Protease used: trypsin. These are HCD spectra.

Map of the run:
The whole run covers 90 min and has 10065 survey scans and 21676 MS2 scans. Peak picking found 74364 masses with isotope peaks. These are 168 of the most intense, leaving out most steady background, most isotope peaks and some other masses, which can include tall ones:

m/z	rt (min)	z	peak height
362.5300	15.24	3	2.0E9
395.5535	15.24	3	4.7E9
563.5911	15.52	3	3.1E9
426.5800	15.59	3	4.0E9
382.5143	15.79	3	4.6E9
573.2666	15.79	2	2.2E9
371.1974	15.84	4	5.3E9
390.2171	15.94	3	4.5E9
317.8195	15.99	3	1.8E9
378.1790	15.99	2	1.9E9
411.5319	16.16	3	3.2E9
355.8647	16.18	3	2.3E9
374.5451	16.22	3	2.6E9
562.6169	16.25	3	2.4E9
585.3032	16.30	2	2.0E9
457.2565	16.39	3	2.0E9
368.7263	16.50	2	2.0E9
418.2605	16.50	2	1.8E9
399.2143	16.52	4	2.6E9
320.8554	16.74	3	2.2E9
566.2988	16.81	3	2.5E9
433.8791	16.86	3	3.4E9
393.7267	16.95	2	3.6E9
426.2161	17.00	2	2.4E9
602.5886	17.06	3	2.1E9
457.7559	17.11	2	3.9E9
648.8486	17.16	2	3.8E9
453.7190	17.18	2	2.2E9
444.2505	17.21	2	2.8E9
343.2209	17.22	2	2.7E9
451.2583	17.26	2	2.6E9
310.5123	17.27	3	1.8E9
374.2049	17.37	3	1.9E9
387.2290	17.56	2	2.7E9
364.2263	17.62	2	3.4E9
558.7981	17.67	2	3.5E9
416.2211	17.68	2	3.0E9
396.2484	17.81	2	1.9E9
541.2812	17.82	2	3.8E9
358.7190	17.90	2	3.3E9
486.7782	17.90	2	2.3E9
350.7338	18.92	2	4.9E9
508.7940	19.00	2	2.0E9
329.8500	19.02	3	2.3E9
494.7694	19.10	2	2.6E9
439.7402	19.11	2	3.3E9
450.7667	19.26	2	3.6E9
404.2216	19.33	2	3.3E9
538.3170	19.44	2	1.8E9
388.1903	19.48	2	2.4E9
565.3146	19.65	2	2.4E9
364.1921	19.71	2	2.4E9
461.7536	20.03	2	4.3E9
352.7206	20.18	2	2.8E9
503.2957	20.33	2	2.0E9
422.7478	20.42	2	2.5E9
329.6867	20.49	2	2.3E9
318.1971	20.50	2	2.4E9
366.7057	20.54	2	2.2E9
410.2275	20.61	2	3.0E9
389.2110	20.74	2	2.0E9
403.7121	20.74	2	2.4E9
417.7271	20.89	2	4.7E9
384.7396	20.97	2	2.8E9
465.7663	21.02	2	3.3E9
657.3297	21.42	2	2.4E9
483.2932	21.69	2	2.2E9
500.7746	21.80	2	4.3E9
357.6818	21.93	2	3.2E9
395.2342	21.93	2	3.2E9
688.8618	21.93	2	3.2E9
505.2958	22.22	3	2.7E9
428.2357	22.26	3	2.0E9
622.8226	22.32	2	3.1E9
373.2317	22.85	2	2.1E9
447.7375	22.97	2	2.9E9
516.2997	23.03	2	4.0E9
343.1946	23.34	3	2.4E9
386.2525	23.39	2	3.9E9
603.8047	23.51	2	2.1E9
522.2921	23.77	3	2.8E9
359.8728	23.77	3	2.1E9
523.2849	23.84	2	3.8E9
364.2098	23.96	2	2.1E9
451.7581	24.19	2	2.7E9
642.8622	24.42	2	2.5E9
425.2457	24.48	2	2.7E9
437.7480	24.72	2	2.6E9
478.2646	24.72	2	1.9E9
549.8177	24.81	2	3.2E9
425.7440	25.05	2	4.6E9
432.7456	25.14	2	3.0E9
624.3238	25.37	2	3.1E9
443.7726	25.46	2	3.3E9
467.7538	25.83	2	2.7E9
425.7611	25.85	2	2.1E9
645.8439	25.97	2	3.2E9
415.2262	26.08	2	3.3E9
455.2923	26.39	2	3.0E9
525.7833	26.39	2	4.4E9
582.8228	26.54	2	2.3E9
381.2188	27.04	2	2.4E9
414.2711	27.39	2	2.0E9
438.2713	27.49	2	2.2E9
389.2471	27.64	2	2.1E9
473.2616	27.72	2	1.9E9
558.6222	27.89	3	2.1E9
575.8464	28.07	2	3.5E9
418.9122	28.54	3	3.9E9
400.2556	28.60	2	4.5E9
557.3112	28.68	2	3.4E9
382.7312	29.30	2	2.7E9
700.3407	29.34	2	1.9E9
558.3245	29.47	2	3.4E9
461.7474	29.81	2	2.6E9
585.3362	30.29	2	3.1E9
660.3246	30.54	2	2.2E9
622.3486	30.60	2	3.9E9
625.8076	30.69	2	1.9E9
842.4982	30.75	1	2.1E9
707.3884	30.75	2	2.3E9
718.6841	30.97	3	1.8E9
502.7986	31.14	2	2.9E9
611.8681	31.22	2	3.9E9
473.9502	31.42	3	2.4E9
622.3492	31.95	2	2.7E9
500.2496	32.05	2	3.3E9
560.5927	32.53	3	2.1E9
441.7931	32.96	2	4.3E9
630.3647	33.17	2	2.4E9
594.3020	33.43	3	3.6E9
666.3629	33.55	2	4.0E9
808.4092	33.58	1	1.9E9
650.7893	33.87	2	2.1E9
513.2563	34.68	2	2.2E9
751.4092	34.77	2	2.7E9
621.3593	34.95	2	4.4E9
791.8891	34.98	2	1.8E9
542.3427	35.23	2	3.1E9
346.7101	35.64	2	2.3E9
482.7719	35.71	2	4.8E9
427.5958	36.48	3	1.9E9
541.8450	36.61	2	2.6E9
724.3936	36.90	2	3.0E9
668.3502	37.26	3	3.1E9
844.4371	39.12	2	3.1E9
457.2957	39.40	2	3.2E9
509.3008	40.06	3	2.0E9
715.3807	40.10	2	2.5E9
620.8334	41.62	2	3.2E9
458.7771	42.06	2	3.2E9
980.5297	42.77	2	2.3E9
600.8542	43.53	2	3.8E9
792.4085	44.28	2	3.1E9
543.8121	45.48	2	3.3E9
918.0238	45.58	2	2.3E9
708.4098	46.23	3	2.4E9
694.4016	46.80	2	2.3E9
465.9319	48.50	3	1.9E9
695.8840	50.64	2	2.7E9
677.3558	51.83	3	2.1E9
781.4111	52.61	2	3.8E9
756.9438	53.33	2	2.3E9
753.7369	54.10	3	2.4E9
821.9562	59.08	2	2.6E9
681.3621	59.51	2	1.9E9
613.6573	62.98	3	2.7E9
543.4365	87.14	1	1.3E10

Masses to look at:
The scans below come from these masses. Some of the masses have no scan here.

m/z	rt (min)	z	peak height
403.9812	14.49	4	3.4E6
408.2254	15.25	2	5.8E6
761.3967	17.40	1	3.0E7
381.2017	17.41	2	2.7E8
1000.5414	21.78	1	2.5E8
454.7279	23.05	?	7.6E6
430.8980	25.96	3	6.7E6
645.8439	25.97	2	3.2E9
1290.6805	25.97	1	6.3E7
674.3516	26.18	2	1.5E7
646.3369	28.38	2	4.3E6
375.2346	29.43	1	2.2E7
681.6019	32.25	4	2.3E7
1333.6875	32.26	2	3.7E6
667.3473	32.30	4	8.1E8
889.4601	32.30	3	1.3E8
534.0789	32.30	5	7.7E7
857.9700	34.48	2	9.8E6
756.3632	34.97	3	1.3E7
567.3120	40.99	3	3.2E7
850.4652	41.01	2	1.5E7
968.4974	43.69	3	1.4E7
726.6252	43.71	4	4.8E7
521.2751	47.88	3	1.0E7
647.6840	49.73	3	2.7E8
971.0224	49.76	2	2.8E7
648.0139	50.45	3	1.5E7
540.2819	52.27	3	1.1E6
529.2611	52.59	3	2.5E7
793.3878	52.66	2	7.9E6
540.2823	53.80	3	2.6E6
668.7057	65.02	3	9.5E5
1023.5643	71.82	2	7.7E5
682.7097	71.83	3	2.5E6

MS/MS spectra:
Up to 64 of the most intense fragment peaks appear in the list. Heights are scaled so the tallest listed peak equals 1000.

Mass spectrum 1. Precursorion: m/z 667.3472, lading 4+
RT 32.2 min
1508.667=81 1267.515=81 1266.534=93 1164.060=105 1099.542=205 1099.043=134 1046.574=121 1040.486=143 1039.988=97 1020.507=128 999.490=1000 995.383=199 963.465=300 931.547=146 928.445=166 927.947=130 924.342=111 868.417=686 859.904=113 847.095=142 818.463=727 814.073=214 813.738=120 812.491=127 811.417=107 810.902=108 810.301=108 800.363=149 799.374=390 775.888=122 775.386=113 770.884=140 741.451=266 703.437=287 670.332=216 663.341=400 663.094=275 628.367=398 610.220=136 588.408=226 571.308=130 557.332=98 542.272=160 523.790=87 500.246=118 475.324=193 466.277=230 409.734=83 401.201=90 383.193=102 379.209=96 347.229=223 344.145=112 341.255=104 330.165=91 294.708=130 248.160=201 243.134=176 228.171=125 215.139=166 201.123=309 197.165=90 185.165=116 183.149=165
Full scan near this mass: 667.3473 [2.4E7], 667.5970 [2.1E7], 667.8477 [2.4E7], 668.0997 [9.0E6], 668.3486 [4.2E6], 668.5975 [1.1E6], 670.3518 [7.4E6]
Fragment assignments: 201.123 [VT internal], 215.139 [LE-CO internal], 228.171 [b2], 243.134 [LE internal], 248.160 [y2], 294.708 [y5^2], 330.165 [LES internal], 341.255 [b3], 344.145 [DID internal], 347.229 [y3], 401.201 [LESA internal], 409.734 [y7^2], 466.277 [y8^2], 475.324 [y4], 523.790 [y9^2], 557.332 [b5], 588.408 [y5], 628.367 [b6], 663.094 [prec-NH3^4], 663.341 [prec-NH3^4 13C], 703.437 [y6], 741.451 [b7], 770.884 [y14^2], 775.386 [b15^2], 775.888 [b15^2 13C], 810.902 [b16^2], 812.491 [b8], 813.738 [y23^3], 814.073 [y23^3 13C], 818.463 [y7], 859.904 [b17-NH3^2], 868.417 [b17^2], 927.947 [y17^2], 928.445 [y17^2 13C], 931.547 [y8], 963.465 [y18^2], 1039.988 [b20^2], 1040.486 [b20^2 13C], 1046.574 [y9], 1099.043 [y21^2], 1099.542 [y21^2 13C]
Best candidate: KVLESAIANAEHNDGADIDDLKVTK [confident, 99%]

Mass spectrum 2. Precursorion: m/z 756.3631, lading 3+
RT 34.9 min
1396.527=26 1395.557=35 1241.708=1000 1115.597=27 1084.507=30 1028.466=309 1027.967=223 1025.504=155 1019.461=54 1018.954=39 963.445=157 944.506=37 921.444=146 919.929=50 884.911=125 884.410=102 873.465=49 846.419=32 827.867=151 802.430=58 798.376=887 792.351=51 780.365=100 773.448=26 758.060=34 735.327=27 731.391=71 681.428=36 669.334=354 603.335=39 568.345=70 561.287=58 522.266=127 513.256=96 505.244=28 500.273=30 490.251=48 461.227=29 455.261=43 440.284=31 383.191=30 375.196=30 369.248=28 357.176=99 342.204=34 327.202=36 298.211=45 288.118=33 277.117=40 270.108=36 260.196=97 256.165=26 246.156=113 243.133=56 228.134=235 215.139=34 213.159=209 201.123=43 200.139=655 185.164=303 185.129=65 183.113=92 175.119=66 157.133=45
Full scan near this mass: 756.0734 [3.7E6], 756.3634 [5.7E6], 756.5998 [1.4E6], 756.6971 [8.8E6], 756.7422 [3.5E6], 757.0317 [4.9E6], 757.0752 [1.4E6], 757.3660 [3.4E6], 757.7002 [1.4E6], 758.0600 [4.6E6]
Fragment assignments: 185.164 [a2], 213.159 [b2], 256.165 [AIA internal], 260.196 [y2], 270.108 [ESA-H2O internal], 288.118 [ESA internal], 342.204 [b3], 357.176 [GADI internal], 490.251 [y4], 500.273 [b5], 603.335 [y5], 735.327 [y13^2], 792.351 [y14^2], 827.867 [y15^2], 846.419 [y8], 884.410 [y16^2], 884.911 [y16^2 13C], 919.929 [y17^2], 963.445 [y18^2], 1018.954 [y19-H2O^2], 1019.461 [y19-NH3^2], 1027.967 [y19^2], 1028.466 [y19^2 13C], 1084.507 [y20^2]
Best candidate: VLESAIANAEH(+57.02)NDGADIDDLK [possible, 40%] / VLESAIANAEHND(+57.02)GADIDDLK [unlikely, 15%] / VLESAIANAE(+57.02)HNDGADIDDLK [unlikely, 15%] / VLESAIANAEHNDGAD(+57.02)IDDLK [unlikely, 10%] / something else [unlikely, 20%]
The doubt is over which residue is modified.

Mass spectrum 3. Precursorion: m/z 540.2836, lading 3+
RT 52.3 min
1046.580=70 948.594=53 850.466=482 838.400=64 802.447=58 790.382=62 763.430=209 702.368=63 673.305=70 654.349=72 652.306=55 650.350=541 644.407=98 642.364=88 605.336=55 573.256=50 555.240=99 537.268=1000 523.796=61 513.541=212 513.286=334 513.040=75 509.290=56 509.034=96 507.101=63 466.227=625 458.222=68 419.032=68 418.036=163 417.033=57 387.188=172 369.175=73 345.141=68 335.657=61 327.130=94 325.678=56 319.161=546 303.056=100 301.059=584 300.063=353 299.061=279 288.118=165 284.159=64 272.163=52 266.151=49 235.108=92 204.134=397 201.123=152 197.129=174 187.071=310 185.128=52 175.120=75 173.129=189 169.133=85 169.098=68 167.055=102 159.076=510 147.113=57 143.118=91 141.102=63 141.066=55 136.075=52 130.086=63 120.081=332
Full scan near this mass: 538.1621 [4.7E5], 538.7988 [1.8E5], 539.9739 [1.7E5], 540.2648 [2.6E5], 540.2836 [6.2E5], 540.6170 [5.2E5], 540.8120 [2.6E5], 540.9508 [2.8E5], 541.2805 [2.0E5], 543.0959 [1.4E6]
Fragment assignments: 120.081 [Imm-F], 130.086 [y1-NH3], 147.113 [y1], 159.076 [a2], 169.133 [PV-CO internal], 173.129 [SL-CO internal], 185.128 [IA internal], 187.071 [b2], 197.129 [PV internal], 201.123 [SL internal], 266.151 [PVS-H2O internal], 272.163 [TGI internal], 284.159 [PVS internal], 288.118 [b3], 319.161 [y2], 325.678 [y5^2], 327.130 [b4-H2O], 345.141 [b4], 387.188 [TGID internal], 458.222 [b5], 466.227 [y3], 523.796 [y9^2], 537.268 [y4], 555.240 [b6-H2O], 573.256 [b6], 650.350 [y5], 763.430 [y6], 838.400 [b9-H2O], 850.466 [y7], 1046.580 [y9]
Best candidate: DATGIDPVSLIAFD(+57.02)K [possible, 55%] / DATGIDPVSLIAFDK(+57.02) [unlikely, 15%] / something else [unlikely, 30%]
The doubt is over which residue is modified.

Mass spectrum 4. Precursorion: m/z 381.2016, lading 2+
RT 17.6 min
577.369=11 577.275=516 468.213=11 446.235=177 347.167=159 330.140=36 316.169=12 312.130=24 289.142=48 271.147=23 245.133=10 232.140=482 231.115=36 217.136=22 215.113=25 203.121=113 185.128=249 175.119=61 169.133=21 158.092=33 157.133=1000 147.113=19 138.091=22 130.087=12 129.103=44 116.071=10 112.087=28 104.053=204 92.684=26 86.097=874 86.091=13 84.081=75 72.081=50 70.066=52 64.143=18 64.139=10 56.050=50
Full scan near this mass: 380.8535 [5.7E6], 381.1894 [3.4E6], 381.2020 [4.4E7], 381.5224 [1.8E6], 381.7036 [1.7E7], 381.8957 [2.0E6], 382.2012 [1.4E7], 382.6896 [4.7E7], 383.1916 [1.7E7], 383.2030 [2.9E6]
Fragment assignments: 72.081 [Imm-V], 86.097 [Imm-L/I], 104.053 [Imm-M], 112.087 [Imm-R-NH3], 157.133 [a2], 158.092 [y1-NH3], 175.119 [y1], 185.128 [b2], 203.121 [MV-CO internal], 215.113 [y2-NH3], 217.136 [IM-CO internal], 231.115 [MV internal], 232.140 [y2], 245.133 [IM internal], 289.142 [y5^2], 316.169 [b3], 330.140 [y3-NH3], 347.167 [y3], 446.235 [y4], 577.275 [y5]
Best candidate: AIMVN(+0.98)GR [confident, 99%]

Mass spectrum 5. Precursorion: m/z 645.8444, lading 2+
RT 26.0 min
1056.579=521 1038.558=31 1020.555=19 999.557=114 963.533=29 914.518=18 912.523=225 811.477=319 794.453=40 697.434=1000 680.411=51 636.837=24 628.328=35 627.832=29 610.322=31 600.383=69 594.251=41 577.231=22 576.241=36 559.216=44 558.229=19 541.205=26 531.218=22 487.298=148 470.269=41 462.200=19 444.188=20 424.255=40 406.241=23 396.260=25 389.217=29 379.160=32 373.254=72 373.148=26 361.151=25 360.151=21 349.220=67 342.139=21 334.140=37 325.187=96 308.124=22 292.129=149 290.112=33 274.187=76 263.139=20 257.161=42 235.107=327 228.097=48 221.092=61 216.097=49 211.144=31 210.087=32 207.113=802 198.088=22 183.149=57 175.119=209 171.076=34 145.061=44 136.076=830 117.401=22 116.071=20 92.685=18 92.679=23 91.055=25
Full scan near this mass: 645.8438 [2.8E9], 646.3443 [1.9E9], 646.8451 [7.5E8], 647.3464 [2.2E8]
Fragment assignments: 136.076 [Imm-Y], 145.061 [GS internal], 175.119 [y1], 183.149 [PI-CO internal], 198.088 [TN-H2O internal], 207.113 [a2], 211.144 [PI internal], 216.097 [TN internal], 221.092 [YG internal], 235.107 [b2], 257.161 [y2-NH3], 274.187 [y2], 290.112 [YGS-H2O internal], 292.129 [b3], 308.124 [YGS internal], 325.187 [NPI internal], 349.220 [y6^2], 360.151 [GSTN internal], 361.151 [b4-H2O], 373.254 [y3], 379.160 [b4], 406.241 [y7^2], 424.255 [PINV internal], 462.200 [b5-H2O], 470.269 [y4-NH3], 487.298 [y4], 576.241 [b6-H2O], 594.251 [b6], 600.383 [y5], 610.322 [y11^2], 636.837 [prec-H2O^2], 680.411 [y6-NH3], 697.434 [y6], 794.453 [y7-NH3], 811.477 [y7], 912.523 [y8], 999.557 [y9], 1038.558 [y10-H2O], 1056.579 [y10]
Best candidate: AYGSTNPINVVR [confident, 99%]

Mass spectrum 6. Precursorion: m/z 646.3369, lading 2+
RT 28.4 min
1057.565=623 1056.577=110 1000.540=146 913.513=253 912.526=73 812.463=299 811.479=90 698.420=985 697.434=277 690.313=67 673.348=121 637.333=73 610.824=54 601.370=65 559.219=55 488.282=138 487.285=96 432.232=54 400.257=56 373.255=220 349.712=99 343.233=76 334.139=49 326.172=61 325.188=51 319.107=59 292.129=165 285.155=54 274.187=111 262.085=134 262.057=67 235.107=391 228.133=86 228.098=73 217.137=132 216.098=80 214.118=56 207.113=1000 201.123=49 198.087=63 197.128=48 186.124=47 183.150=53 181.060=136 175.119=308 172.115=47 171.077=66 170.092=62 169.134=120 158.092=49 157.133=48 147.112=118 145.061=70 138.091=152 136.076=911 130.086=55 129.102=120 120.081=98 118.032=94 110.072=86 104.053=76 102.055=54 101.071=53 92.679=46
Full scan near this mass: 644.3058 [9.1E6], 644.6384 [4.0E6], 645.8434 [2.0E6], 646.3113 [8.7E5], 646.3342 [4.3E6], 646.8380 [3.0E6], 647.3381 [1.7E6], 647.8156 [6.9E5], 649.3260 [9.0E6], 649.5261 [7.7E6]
Relative to scan 5, this peptide measures about 0.99 Da heavier. Shared peaks include that scan's b2, b3, y1, y2 and y3. Moved by the same mass, divided by the ion's charge: scan 5's y4 to 488.282, y5 to 601.370, y6 to 698.420, y6^2 to 349.712, y7 to 812.463.
Fragment assignments: 136.076 [Imm-Y], 145.061 [GS internal], 158.092 [y1-NH3], 175.119 [y1], 198.087 [TN-H2O internal], 207.113 [a2], 216.098 [TN internal], 235.107 [b2], 274.187 [y2], 292.129 [b3], 325.188 [NPI internal], 326.172 [PIN(+0.98) internal], 349.712 [y6^2], 373.255 [y3], 488.282 [y4], 601.370 [y5], 610.824 [y11^2], 637.333 [prec-H2O^2], 698.420 [y6], 812.463 [y7], 913.513 [y8], 1000.540 [y9], 1057.565 [y10]
Best candidate: AYGSTNPIN(+0.98)VVR [confident, 99%]

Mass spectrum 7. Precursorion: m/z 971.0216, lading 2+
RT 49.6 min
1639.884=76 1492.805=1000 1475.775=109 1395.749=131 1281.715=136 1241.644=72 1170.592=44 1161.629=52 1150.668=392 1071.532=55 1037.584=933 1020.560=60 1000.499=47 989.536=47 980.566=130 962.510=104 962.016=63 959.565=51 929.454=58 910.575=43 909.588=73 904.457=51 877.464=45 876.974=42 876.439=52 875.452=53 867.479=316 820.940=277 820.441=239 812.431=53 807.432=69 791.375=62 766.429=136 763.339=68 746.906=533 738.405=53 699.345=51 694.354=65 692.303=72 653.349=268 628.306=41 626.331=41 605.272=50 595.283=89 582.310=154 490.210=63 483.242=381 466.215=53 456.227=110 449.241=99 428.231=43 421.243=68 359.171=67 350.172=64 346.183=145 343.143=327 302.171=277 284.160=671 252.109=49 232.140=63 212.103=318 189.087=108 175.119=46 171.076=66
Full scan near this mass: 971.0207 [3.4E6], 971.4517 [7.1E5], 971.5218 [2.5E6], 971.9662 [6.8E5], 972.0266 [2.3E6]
Fragment assignments: 171.076 [b2-H2O], 175.119 [y1], 189.087 [b2], 212.103 [PN internal], 232.140 [y2], 252.109 [HN internal], 284.160 [b3-H2O], 302.171 [b3], 343.143 [PNM internal], 346.183 [y3], 359.171 [FPN internal], 421.243 [a4], 449.241 [b4], 456.227 [PNMI internal], 466.215 [y4-NH3], 483.242 [y4], 490.210 [FPNM internal], 582.310 [y5], 626.331 [PNMIGL internal], 653.349 [y6], 746.906 [y14^2], 766.429 [y7], 791.375 [b7], 820.441 [y15^2], 820.940 [y15^2 13C], 867.479 [y8], 875.452 [b17-NH3^2], 876.974 [y16^2], 904.457 [b8], 962.016 [prec-H2O^2], 962.510 [prec-NH3^2], 980.566 [y9], 1020.560 [y10-NH3], 1037.584 [y10], 1150.668 [y11], 1281.715 [y12], 1395.749 [y13], 1475.775 [y14-NH3], 1492.805 [y14], 1639.884 [y15]
Best candidate: STIFPNMIGLTIAVHNGR [confident, 99%]

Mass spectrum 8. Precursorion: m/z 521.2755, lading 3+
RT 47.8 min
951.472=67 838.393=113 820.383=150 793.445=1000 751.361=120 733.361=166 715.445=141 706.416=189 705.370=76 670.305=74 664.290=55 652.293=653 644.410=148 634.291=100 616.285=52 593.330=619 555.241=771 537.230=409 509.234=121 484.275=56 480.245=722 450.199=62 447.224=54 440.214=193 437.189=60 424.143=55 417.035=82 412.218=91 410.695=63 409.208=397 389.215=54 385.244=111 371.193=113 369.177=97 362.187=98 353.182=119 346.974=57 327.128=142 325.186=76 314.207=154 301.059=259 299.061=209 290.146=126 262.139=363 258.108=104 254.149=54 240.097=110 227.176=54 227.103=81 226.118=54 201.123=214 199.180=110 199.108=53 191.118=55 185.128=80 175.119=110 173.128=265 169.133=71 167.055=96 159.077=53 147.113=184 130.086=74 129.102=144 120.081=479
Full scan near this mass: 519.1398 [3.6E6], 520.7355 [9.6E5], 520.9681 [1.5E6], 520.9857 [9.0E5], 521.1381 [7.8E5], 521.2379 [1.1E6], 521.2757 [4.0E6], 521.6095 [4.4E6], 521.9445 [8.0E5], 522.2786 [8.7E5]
Fragment assignments: 120.081 [Imm-F], 129.102 [y1-H2O], 130.086 [y1-NH3], 147.113 [y1], 159.077 [a2], 173.128 [SL-CO internal], 185.128 [IA internal], 199.180 [LI-CO internal], 201.123 [SL internal], 227.176 [LI internal], 262.139 [y2], 314.207 [SLI internal], 327.128 [b4-H2O], 385.244 [SLIA internal], 409.208 [y3], 440.214 [b5-H2O], 447.224 [IAFD internal], 480.245 [y4], 555.241 [b6-H2O], 593.330 [y5], 652.293 [b7-H2O], 670.305 [b7], 706.416 [y6], 751.361 [b8-H2O], 793.445 [y7], 838.393 [b9-H2O], 951.472 [b10-H2O]
Best candidate: DATGIDPVSLIAFDK [confident, 99%]

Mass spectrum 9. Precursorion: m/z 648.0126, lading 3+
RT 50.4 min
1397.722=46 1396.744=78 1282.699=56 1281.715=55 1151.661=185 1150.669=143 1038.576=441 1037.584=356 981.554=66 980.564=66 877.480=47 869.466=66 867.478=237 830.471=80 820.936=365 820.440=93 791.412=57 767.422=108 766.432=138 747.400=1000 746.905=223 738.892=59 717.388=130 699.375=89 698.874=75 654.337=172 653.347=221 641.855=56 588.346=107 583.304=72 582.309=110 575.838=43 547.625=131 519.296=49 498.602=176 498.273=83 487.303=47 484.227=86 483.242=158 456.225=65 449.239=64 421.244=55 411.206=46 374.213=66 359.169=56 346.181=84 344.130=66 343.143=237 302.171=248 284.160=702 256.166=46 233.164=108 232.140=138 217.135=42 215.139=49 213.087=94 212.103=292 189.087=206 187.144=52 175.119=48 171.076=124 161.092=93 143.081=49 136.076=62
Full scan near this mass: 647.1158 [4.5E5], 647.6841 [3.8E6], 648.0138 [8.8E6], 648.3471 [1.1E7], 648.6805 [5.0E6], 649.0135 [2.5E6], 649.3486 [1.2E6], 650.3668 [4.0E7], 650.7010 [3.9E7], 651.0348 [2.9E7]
Compared with scan 7, the neutral mass is about 0.99 Da heavier. Recurring here: that scan's y5, y6, y7, y8, y9, y10, y11 and y12. Shifted by that mass, divided by the ion's charge: scan 7's y13 to 1396.744, y14^2 to 747.400, y15^2 to 820.936, y16^2 to 877.480.
Fragment assignments: 161.092 [a2], 171.076 [b2-H2O], 175.119 [y1], 187.144 [TI-CO internal], 189.087 [b2], 213.087 [PN(+0.98) internal], 215.139 [TI internal], 232.140 [y2], 284.160 [b3-H2O], 302.171 [b3], 344.130 [PN(+0.98)M internal], 346.181 [y3], 421.244 [a4], 449.239 [b4], 483.242 [y4], 519.296 [y10^2], 547.625 [y15^3], 575.838 [y11^2], 582.309 [y5], 653.347 [y6], 698.874 [y13^2], 699.375 [y13^2 13C], 738.892 [y14-NH3^2], 747.400 [y14^2], 766.432 [y7], 820.936 [y15^2], 867.478 [y8], 877.480 [y16^2], 980.564 [y9], 1037.584 [y10], 1150.669 [y11], 1281.715 [y12], 1396.744 [y13]
Best candidate: STIFPN(+0.98)MIGLTIAVHNGR [probable, 95%]

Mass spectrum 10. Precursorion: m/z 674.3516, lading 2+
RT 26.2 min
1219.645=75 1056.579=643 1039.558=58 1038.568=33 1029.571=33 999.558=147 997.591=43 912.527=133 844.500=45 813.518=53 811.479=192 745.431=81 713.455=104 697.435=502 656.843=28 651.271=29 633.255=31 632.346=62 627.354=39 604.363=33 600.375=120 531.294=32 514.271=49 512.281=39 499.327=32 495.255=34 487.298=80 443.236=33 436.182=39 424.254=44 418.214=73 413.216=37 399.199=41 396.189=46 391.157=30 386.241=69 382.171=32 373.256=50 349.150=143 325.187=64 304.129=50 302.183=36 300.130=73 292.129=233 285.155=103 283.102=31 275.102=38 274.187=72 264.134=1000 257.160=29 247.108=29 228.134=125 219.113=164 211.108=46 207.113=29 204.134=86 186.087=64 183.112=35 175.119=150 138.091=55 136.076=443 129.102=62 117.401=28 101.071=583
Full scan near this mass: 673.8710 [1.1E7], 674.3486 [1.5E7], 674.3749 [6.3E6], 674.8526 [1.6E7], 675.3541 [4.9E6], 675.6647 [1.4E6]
Against scan 5, this peptide measures about 57.01 Da heavier. The peaks in common include that scan's y2, y3, y4, y6, y7, y8, y9 and y10. Shifted by that mass: that scan's b2 to 292.129, b3 to 349.150, b4 to 436.182, b6 to 651.271.
Fragment assignments: 101.071 [a1], 136.076 [Imm-Y], 175.119 [y1], 228.134 [IN internal], 257.160 [y2-NH3], 264.134 [a2], 274.187 [y2], 292.129 [b2], 325.187 [NPI internal], 349.150 [b3], 373.256 [y3], 424.254 [PINV internal], 436.182 [b4], 487.298 [y4], 651.271 [b6], 697.435 [y6], 811.479 [y7], 912.527 [y8], 999.558 [y9], 1038.568 [y10-H2O], 1039.558 [y10-NH3], 1056.579 [y10], 1219.645 [y11]
Best candidate: (+57.02)-AYGSTNPINVVR [likely, 75%] / something else [unlikely, 25%]

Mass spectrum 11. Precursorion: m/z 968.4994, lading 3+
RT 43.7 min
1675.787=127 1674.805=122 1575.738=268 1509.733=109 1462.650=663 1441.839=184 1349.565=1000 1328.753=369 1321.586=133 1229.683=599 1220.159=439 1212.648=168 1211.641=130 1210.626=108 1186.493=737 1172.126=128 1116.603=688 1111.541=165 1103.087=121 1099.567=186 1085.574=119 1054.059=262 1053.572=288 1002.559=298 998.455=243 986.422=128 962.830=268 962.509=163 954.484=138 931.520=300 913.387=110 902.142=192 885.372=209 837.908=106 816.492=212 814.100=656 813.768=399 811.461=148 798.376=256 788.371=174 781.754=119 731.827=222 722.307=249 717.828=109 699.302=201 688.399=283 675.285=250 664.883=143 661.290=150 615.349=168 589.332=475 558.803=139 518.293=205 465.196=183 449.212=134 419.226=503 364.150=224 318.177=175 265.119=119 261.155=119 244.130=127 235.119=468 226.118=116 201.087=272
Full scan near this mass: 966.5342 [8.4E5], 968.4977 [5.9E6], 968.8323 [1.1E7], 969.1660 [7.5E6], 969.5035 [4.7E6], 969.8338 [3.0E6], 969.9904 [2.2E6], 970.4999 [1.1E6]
Fragment assignments: 201.087 [b2], 235.119 [PH internal], 244.130 [y2-NH3], 261.155 [y2], 265.119 [YT internal], 318.177 [y3], 364.150 [b3], 419.226 [y4], 449.212 [PHVD internal], 465.196 [b4], 518.293 [y5], 558.803 [y11^2], 589.332 [y6], 615.349 [y12^2], 664.883 [y13^2], 675.285 [b12^2], 688.399 [y7], 731.827 [b13^2], 788.371 [b14^2], 798.376 [b7], 816.492 [y8], 837.908 [b15^2], 931.520 [y9], 962.830 [prec-NH3^3], 1002.559 [y10], 1099.567 [y11-NH3], 1103.087 [y21^2], 1116.603 [y11], 1186.493 [b11], 1211.641 [y23-NH3^2], 1212.648 [y12-NH3], 1220.159 [y23^2], 1229.683 [y12], 1328.753 [y13], 1349.565 [b12], 1441.839 [y14], 1462.650 [b13], 1575.738 [b14], 1674.805 [b15]
Best candidate: AEYTPHVDTGDYIIVLNADKVAVTGNK [confident, 99%]

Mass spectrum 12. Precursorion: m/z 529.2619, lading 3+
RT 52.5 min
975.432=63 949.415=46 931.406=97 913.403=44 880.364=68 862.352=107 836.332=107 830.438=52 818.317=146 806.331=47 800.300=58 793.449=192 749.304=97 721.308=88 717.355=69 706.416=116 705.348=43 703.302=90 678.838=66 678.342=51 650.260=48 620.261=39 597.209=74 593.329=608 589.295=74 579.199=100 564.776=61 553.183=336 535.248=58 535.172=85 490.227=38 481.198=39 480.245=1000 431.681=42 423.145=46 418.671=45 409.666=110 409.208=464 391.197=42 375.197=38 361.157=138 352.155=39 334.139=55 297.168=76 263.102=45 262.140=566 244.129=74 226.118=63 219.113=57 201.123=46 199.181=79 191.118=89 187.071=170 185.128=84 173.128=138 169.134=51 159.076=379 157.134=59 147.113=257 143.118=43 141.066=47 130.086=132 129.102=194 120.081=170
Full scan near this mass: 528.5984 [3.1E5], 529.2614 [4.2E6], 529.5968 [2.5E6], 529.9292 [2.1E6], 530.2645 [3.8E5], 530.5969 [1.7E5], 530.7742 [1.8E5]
Against scan 8, the neutral mass is about 23.96 Da heavier. Shared peaks include that scan's y1, y2, y3, y4, y5, y6 and y7.
Fragment assignments: 120.081 [Imm-F], 129.102 [y1-H2O], 130.086 [y1-NH3], 147.113 [y1], 157.134 [IA-CO internal], 159.076 [a2], 173.128 [SL-CO internal], 185.128 [IA internal], 187.071 [b2], 191.118 [AF-CO internal], 201.123 [SL internal], 219.113 [AF internal], 244.129 [y2-H2O], 262.140 [y2], 263.102 [FD internal], 297.168 [y5^2], 334.139 [AFD internal], 391.197 [y3-H2O], 409.208 [y3], 423.145 [D(+23.96)PVS internal], 480.245 [y4], 564.776 [y10^2], 579.199 [b6-H2O], 593.329 [y5], 597.209 [b6], 706.416 [y6], 793.449 [y7], 862.352 [b9-H2O], 880.364 [b9], 975.432 [b10-H2O]
Best candidate: DATGIDPVSLIAFDK + an aluminium ion in place of three protons (+23.958 Da) (site open) [probable, 90%]

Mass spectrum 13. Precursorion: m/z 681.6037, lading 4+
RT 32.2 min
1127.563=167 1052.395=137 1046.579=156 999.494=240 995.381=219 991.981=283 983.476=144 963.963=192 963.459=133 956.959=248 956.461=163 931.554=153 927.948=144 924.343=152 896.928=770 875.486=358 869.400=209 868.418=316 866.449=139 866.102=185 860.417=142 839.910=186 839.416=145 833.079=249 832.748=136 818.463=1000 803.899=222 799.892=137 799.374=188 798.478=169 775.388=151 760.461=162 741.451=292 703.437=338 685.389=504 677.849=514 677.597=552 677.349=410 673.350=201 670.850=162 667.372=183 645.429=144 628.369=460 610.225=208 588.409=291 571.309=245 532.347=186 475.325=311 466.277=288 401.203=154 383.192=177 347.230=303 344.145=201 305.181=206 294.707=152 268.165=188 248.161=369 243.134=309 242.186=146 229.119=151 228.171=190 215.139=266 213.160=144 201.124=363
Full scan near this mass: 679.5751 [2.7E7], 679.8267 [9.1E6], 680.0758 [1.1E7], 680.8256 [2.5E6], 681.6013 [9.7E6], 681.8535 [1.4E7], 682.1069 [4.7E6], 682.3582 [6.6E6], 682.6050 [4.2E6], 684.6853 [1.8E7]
Fragment assignments: 248.161 [y2], 268.165 [b2-NH3], 294.707 [y5^2], 344.145 [DID internal], 347.230 [y3], 401.203 [LESA internal], 466.277 [y8^2], 475.325 [y4], 588.409 [y5], 667.372 [b6-H2O], 677.349 [prec-NH3^4], 677.597 [prec-NH3^4 13C], 677.849 [prec-NH3^4 13C2], 685.389 [b6], 703.437 [y6], 775.388 [b14^2], 798.478 [b7], 803.899 [b15^2], 818.463 [y7], 839.416 [b16^2], 896.928 [b17^2], 927.948 [y17^2], 931.554 [y8], 963.459 [y18^2], 963.963 [y18^2 13C], 1046.579 [y9]
Best candidate: (+57.02)-KVLESAIANAEHNDGADIDDLKVTK [unlikely, 20%] / KVLESAIANAEH(+57.02)NDGADIDDLKVTK [unlikely, 20%] / K(+57.02)VLESAIANAEHNDGADIDDLKVTK [unlikely, 10%] / KVLE(+57.02)SAIANAEHNDGADIDDLKVTK [unlikely, 10%] / something else [possible, 40%]
The doubt is over which residue is modified.

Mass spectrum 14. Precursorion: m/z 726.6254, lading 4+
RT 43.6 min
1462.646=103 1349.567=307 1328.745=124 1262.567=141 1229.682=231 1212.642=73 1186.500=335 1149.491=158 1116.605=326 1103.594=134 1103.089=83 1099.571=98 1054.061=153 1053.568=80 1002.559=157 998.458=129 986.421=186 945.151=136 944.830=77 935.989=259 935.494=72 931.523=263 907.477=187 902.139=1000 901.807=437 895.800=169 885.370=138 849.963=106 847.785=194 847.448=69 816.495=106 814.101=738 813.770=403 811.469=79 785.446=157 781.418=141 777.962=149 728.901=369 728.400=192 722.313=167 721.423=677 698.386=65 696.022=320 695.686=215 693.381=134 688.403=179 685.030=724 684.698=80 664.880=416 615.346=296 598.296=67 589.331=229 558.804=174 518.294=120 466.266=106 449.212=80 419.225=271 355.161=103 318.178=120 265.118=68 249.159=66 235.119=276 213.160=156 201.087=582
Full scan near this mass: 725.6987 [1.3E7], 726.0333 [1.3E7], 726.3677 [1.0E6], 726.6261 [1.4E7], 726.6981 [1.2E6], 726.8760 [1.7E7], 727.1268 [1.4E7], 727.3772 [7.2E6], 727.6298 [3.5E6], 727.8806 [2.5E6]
The same neutral mass as scan 11, at another charge and at about the same time. Recurring here: that scan's y10, y11, y11^2, y12, y12^2, y13, y13^2 and y21^2.
Fragment assignments: 201.087 [b2], 213.160 [IV internal], 235.119 [PH internal], 265.118 [YT internal], 318.178 [y3], 419.225 [y4], 449.212 [PHVD internal], 466.266 [y9^2], 518.294 [y5], 558.804 [y11^2], 589.331 [y6], 615.346 [y12^2], 664.880 [y13^2], 688.403 [y7], 721.423 [y14^2], 777.962 [y15^2], 781.418 [y22^3], 813.770 [y23^3], 814.101 [y23^3 13C], 816.495 [y8], 847.448 [y24^3], 847.785 [y24^3 13C], 901.807 [y25^3], 902.139 [y25^3 13C], 931.523 [y9], 944.830 [y26^3], 1002.559 [y10], 1053.568 [y20^2], 1054.061 [y20^2 13C], 1099.571 [y11-NH3], 1103.089 [y21^2], 1103.594 [y21^2 13C], 1116.605 [y11], 1186.500 [b11], 1229.682 [y12], 1328.745 [y13], 1349.567 [b12], 1462.646 [b13]
Best candidate: AEYTPHVDTGDYIIVLNADKVAVTGNK [confident, 99%]

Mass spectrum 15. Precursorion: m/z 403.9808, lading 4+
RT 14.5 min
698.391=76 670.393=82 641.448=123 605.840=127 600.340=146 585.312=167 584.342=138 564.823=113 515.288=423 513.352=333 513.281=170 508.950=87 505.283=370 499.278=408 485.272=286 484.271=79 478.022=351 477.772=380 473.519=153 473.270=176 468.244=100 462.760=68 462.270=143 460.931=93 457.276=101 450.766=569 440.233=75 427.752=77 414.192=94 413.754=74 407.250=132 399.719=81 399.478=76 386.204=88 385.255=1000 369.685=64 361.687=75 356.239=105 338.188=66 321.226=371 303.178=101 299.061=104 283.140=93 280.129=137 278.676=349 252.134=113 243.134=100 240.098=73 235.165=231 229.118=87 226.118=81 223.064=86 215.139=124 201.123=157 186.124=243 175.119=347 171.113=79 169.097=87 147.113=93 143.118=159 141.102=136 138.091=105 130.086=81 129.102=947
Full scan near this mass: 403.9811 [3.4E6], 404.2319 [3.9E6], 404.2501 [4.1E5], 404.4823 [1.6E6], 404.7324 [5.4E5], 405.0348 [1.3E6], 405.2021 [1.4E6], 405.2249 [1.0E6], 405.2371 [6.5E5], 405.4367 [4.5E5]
Fragment assignments: 143.118 [AV-CO internal], 171.113 [AV internal], 175.119 [y1], 201.123 [a2], 229.118 [b2], 321.226 [y5^2], 385.255 [y3], 386.204 [EK(+57.02)A internal], 399.478 [prec-H2O^4], 407.250 [y7^2], 450.766 [y8^2], 457.276 [a4], 462.270 [y12^3], 468.244 [b4-NH3], 485.272 [b4], 505.283 [y13^3], 513.352 [y4], 515.288 [y9^2], 564.823 [y10^2], 584.342 [b5], 600.340 [y11^2], 641.448 [y5]
Best candidate: VEK(+57.02)AVESGDKKPLR [possible, 55%] / (+57.02)-VEKAVESGDKKPLR [unlikely, 10%] / VE(+57.02)KAVESGDKKPLR [unlikely, 5%] / something else [unlikely, 30%]
The doubt is over which residue is modified.

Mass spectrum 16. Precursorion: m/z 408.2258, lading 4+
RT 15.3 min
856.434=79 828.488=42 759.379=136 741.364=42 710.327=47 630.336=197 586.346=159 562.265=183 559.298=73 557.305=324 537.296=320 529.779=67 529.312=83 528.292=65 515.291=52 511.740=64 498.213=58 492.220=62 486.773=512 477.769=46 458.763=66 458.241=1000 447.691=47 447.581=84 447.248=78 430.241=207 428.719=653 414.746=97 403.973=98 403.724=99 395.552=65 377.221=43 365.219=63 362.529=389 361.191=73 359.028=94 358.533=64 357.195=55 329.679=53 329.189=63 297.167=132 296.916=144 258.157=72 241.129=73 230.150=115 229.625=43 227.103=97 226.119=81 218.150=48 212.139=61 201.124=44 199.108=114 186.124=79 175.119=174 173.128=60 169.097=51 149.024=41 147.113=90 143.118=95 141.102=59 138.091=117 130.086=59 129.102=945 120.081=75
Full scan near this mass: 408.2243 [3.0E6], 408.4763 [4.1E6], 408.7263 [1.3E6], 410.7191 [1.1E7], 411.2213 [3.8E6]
Fragment assignments: 175.119 [y1], 229.625 [b4^2], 241.129 [b2-NH3], 258.157 [b2], 329.189 [b3], 329.679 [b6^2], 358.533 [y9^3], 403.724 [prec-H2O^4], 403.973 [prec-NH3^4], 414.746 [y6^2], 430.241 [a4], 458.241 [b4], 477.769 [y8-H2O^2], 486.773 [y8^2], 528.292 [y9-H2O^2], 529.312 [a5], 537.296 [y9^2], 557.305 [b5], 586.346 [y4], 828.488 [y6]
Best candidate: TRAEVTGSGK(+57.02)KPWR [likely, 70%] / something else [unlikely, 30%]

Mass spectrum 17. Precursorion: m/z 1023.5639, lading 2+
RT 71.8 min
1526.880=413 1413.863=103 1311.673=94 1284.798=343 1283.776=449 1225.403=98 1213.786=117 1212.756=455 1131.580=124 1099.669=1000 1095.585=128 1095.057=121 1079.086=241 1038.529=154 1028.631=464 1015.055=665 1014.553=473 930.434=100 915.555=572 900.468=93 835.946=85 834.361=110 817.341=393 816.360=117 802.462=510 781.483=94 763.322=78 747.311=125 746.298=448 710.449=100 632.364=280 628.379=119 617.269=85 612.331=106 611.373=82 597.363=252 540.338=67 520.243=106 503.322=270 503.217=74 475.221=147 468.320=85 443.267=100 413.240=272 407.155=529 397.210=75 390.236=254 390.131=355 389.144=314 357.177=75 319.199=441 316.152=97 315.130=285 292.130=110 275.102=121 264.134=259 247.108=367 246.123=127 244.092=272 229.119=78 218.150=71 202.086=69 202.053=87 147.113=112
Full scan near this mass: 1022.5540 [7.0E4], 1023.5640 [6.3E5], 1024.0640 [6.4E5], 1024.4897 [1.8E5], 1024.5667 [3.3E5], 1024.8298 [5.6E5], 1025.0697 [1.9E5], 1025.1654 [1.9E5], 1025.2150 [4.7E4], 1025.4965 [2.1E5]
Fragment assignments: 147.113 [y1], 218.150 [y2], 229.119 [DI internal], 244.092 [NE internal], 264.134 [a2], 275.102 [b2-NH3], 292.130 [b2], 315.130 [NEA internal], 319.199 [y3], 357.177 [INE internal], 389.144 [b3-H2O], 390.131 [b3-NH3], 390.236 [y4], 407.155 [b3], 413.240 [LK(+42.01)E internal], 468.320 [ALLK(+42.01) internal], 503.217 [b4-NH3], 503.322 [y5], 520.243 [b4], 632.364 [y6], 746.298 [b6-NH3], 763.322 [b6], 802.462 [y7], 816.360 [b7-H2O], 817.341 [b7-NH3], 834.361 [b7], 915.555 [y8], 930.434 [b8-NH3], 1014.553 [prec-H2O^2], 1015.055 [prec-NH3^2], 1028.631 [y9], 1099.669 [y10], 1131.580 [b10], 1212.756 [y11], 1283.776 [y12], 1526.880 [y14]
Best candidate: QYDINEAIALLK(+42.01)ELATAK [probable, 90%]

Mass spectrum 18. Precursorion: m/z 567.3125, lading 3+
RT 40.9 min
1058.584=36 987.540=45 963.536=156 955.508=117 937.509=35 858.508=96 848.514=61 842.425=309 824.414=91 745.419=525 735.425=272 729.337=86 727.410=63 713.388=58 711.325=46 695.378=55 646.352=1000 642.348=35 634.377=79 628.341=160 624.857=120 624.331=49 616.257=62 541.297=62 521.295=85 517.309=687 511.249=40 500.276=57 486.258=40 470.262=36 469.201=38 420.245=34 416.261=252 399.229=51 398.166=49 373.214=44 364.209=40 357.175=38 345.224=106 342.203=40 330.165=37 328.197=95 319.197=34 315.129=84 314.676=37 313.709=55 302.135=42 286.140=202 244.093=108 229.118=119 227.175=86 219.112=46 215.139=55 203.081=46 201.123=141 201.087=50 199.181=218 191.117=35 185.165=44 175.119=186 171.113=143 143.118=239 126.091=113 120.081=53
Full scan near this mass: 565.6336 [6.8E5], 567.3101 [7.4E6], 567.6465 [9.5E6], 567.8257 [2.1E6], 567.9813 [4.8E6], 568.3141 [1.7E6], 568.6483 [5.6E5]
Fragment assignments: 126.091 [Imm-K(ac)-NH3], 143.118 [Imm-K(ac)], 175.119 [y1], 199.181 [a2], 201.087 [AE internal], 201.123 [ID-CO internal], 227.175 [b2], 229.118 [ID internal], 244.093 [DQ internal], 302.135 [TAE internal], 314.676 [y5-H2O^2], 315.129 [DQA internal], 328.197 [y2-NH3], 330.165 [VET internal], 342.203 [b3], 345.224 [y2], 357.175 [IDQ internal], 364.209 [y6-H2O^2], 373.214 [y6^2], 416.261 [y3], 470.262 [b4], 517.309 [y4], 541.297 [b5], 624.331 [b6-H2O], 628.341 [y5-H2O], 642.348 [b6], 646.352 [y5], 695.378 [b7-H2O], 713.388 [b7], 727.410 [y6-H2O], 745.419 [y6], 824.414 [b8-H2O], 842.425 [b8], 858.508 [y7], 955.508 [b9], 987.540 [y8], 1058.584 [y9]
Best candidate: LIDQATAEIVETAK(+42.01)R [probable, 90%]

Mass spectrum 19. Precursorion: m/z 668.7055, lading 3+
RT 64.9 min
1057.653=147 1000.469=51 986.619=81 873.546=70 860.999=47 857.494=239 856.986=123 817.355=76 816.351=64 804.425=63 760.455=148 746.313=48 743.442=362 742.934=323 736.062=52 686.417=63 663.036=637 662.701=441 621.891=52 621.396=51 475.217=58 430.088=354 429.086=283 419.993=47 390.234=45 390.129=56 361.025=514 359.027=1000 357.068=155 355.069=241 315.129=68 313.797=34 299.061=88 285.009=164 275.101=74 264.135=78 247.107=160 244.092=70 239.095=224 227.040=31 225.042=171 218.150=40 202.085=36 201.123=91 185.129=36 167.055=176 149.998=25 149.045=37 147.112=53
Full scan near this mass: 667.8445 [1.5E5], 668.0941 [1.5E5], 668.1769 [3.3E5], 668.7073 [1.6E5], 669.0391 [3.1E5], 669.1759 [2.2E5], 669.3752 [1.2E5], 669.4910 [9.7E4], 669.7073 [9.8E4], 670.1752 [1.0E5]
Compared with scan 17, the neutral mass is about 42.02 Da lighter. Recurring here: scan 17's y1, y2 and y4. Moved by the same mass: that scan's y7 to 760.455, y8 to 873.546, y9 to 986.619, y10 to 1057.653.
Fragment assignments: 147.112 [y1], 201.123 [y2-NH3], 218.150 [y2], 264.135 [a2], 275.101 [b2-NH3], 315.129 [NEA internal], 390.129 [b3-NH3], 390.234 [y4], 621.396 [y12^2], 662.701 [prec-H2O^3], 663.036 [prec-NH3^3], 742.934 [y14^2], 743.442 [y14^2 13C], 760.455 [y7], 816.351 [b7-H2O], 856.986 [y16^2], 857.494 [y16^2 13C], 873.546 [y8], 986.619 [y9], 1000.469 [b9-H2O], 1057.653 [y10]
Best candidate: QYDINEAIALLKELATAK [confident, 99%]

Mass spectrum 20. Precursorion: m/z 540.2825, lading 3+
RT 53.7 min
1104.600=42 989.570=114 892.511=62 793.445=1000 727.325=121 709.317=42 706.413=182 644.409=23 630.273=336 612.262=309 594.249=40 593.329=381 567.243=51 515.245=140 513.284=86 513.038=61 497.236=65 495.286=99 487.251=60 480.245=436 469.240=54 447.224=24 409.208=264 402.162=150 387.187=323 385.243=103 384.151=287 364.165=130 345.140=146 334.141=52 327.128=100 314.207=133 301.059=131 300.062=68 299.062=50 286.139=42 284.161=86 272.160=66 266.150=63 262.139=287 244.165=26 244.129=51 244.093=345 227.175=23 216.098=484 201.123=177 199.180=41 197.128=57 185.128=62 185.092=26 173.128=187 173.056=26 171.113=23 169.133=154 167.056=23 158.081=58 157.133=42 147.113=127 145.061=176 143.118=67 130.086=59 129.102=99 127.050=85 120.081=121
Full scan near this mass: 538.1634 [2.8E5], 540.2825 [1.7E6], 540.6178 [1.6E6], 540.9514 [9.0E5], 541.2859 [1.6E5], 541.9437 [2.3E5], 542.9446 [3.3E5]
Against scan 8, the neutral mass is about 57.02 Da heavier. Recurring here: scan 8's y1, y2, y3, y4, y5, y6 and y7. Moved by the same mass: scan 8's b7 to 727.325.
Fragment assignments: 120.081 [Imm-F], 129.102 [y1-H2O], 130.086 [y1-NH3], 143.118 [GI-CO internal], 145.061 [a1], 147.113 [y1], 157.133 [IA-CO internal], 169.133 [PV-CO internal], 171.113 [GI internal], 173.056 [b1], 173.128 [SL-CO internal], 185.128 [IA internal], 197.128 [PV internal], 199.180 [LI-CO internal], 201.123 [SL internal], 216.098 [a2], 227.175 [LI internal], 244.093 [b2], 244.129 [y2-H2O], 262.139 [y2], 266.150 [PVS-H2O internal], 272.160 [TGI internal], 284.161 [PVS internal], 286.139 [GID internal], 314.207 [SLI internal], 327.128 [b3-H2O], 334.141 [AFD internal], 345.140 [b3], 384.151 [b4-H2O], 385.243 [SLIA internal], 387.187 [TGID internal], 402.162 [b4], 409.208 [y3], 447.224 [IAFD internal], 480.245 [y4], 487.251 [a5], 495.286 [y9^2], 497.236 [b5-H2O], 515.245 [b5], 593.329 [y5], 612.262 [b6-H2O], 630.273 [b6], 706.413 [y6], 709.317 [b7-H2O], 727.325 [b7], 793.445 [y7], 892.511 [y8], 989.570 [y9], 1104.600 [y10]
Best candidate: (+57.02)-DATGIDPVSLIAFDK [likely, 80%] / D(+57.02)ATGIDPVSLIAFDK [unlikely, 5%]
The doubt is over which residue is modified.

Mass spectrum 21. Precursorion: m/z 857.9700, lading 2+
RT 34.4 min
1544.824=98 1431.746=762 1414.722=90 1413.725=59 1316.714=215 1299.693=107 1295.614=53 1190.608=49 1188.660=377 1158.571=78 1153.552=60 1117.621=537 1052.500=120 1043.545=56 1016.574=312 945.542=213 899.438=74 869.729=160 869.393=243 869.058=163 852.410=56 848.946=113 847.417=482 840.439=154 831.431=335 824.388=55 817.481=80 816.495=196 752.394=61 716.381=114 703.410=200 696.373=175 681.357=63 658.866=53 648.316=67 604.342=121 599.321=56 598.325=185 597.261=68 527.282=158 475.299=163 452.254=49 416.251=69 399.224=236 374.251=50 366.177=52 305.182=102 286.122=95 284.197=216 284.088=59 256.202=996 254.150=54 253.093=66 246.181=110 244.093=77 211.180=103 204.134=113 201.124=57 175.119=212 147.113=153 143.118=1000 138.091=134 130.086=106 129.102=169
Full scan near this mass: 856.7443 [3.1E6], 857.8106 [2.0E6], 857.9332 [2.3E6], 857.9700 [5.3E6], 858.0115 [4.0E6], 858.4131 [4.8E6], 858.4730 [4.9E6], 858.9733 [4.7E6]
Fragment assignments: 143.118 [a1], 175.119 [y1], 244.093 [DQ internal], 256.202 [a2], 284.197 [b2], 374.251 [y3], 399.224 [b3], 475.299 [y4], 527.282 [b4], 598.325 [b5], 604.342 [y5], 658.866 [y12^2], 681.357 [b6-H2O], 703.410 [y6], 716.381 [y13^2], 752.394 [b7-H2O], 816.495 [y7], 945.542 [y8], 1016.574 [y9], 1117.621 [y10], 1188.660 [y11], 1299.693 [y12-NH3], 1316.714 [y12], 1413.725 [y13-H2O], 1414.722 [y13-NH3], 1431.746 [y13], 1544.824 [y14]
Best candidate: (+57.02)-LIDQATAEIVETAKR [likely, 80%] / something else [unlikely, 20%]

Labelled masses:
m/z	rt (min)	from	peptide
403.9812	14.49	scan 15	VEK(+57.02)AVESGDKKPLR (uncertain)
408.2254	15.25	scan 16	TRAEVTGSGK(+57.02)KPWR (uncertain)
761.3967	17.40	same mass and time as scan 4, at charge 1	AIMVN(+0.98)GR
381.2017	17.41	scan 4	AIMVN(+0.98)GR
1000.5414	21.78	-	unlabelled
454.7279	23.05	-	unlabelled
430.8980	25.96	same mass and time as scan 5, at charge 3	AYGSTNPINVVR
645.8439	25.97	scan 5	AYGSTNPINVVR
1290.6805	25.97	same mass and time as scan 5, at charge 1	AYGSTNPINVVR
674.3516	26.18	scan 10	(+57.02)-AYGSTNPINVVR (uncertain)
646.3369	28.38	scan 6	AYGSTNPIN(+0.98)VVR
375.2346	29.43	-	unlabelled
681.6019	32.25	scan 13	(+57.02)-KVLESAIANAEHNDGADIDDLKVTK (only a guess)
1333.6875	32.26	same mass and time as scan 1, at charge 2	KVLESAIANAEHNDGADIDDLKVTK
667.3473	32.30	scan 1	KVLESAIANAEHNDGADIDDLKVTK
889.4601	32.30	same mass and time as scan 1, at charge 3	KVLESAIANAEHNDGADIDDLKVTK
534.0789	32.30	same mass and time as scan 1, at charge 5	KVLESAIANAEHNDGADIDDLKVTK
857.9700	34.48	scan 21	(+57.02)-LIDQATAEIVETAKR (uncertain)
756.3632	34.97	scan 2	VLESAIANAEH(+57.02)NDGADIDDLK (only a guess)
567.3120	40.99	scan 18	LIDQATAEIVETAK(+42.01)R
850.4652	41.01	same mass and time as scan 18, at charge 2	LIDQATAEIVETAK(+42.01)R
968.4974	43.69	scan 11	AEYTPHVDTGDYIIVLNADKVAVTGNK
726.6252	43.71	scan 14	AEYTPHVDTGDYIIVLNADKVAVTGNK
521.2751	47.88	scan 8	DATGIDPVSLIAFDK
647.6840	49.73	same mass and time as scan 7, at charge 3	STIFPNMIGLTIAVHNGR
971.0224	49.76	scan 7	STIFPNMIGLTIAVHNGR
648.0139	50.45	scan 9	STIFPN(+0.98)MIGLTIAVHNGR
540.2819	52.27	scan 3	DATGIDPVSLIAFD(+57.02)K (uncertain)
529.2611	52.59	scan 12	DATGIDPVSLIAFDK with an aluminium ion in place of three protons (+23.958 Da); the site is not settled
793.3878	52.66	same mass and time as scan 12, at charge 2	DATGIDPVSLIAFDK with an aluminium ion in place of three protons (+23.958 Da) (unlocalised)
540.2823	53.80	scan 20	(+57.02)-DATGIDPVSLIAFDK (site uncertain)
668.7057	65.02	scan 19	QYDINEAIALLKELATAK
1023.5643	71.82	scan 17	QYDINEAIALLK(+42.01)ELATAK
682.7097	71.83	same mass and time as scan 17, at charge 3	QYDINEAIALLK(+42.01)ELATAK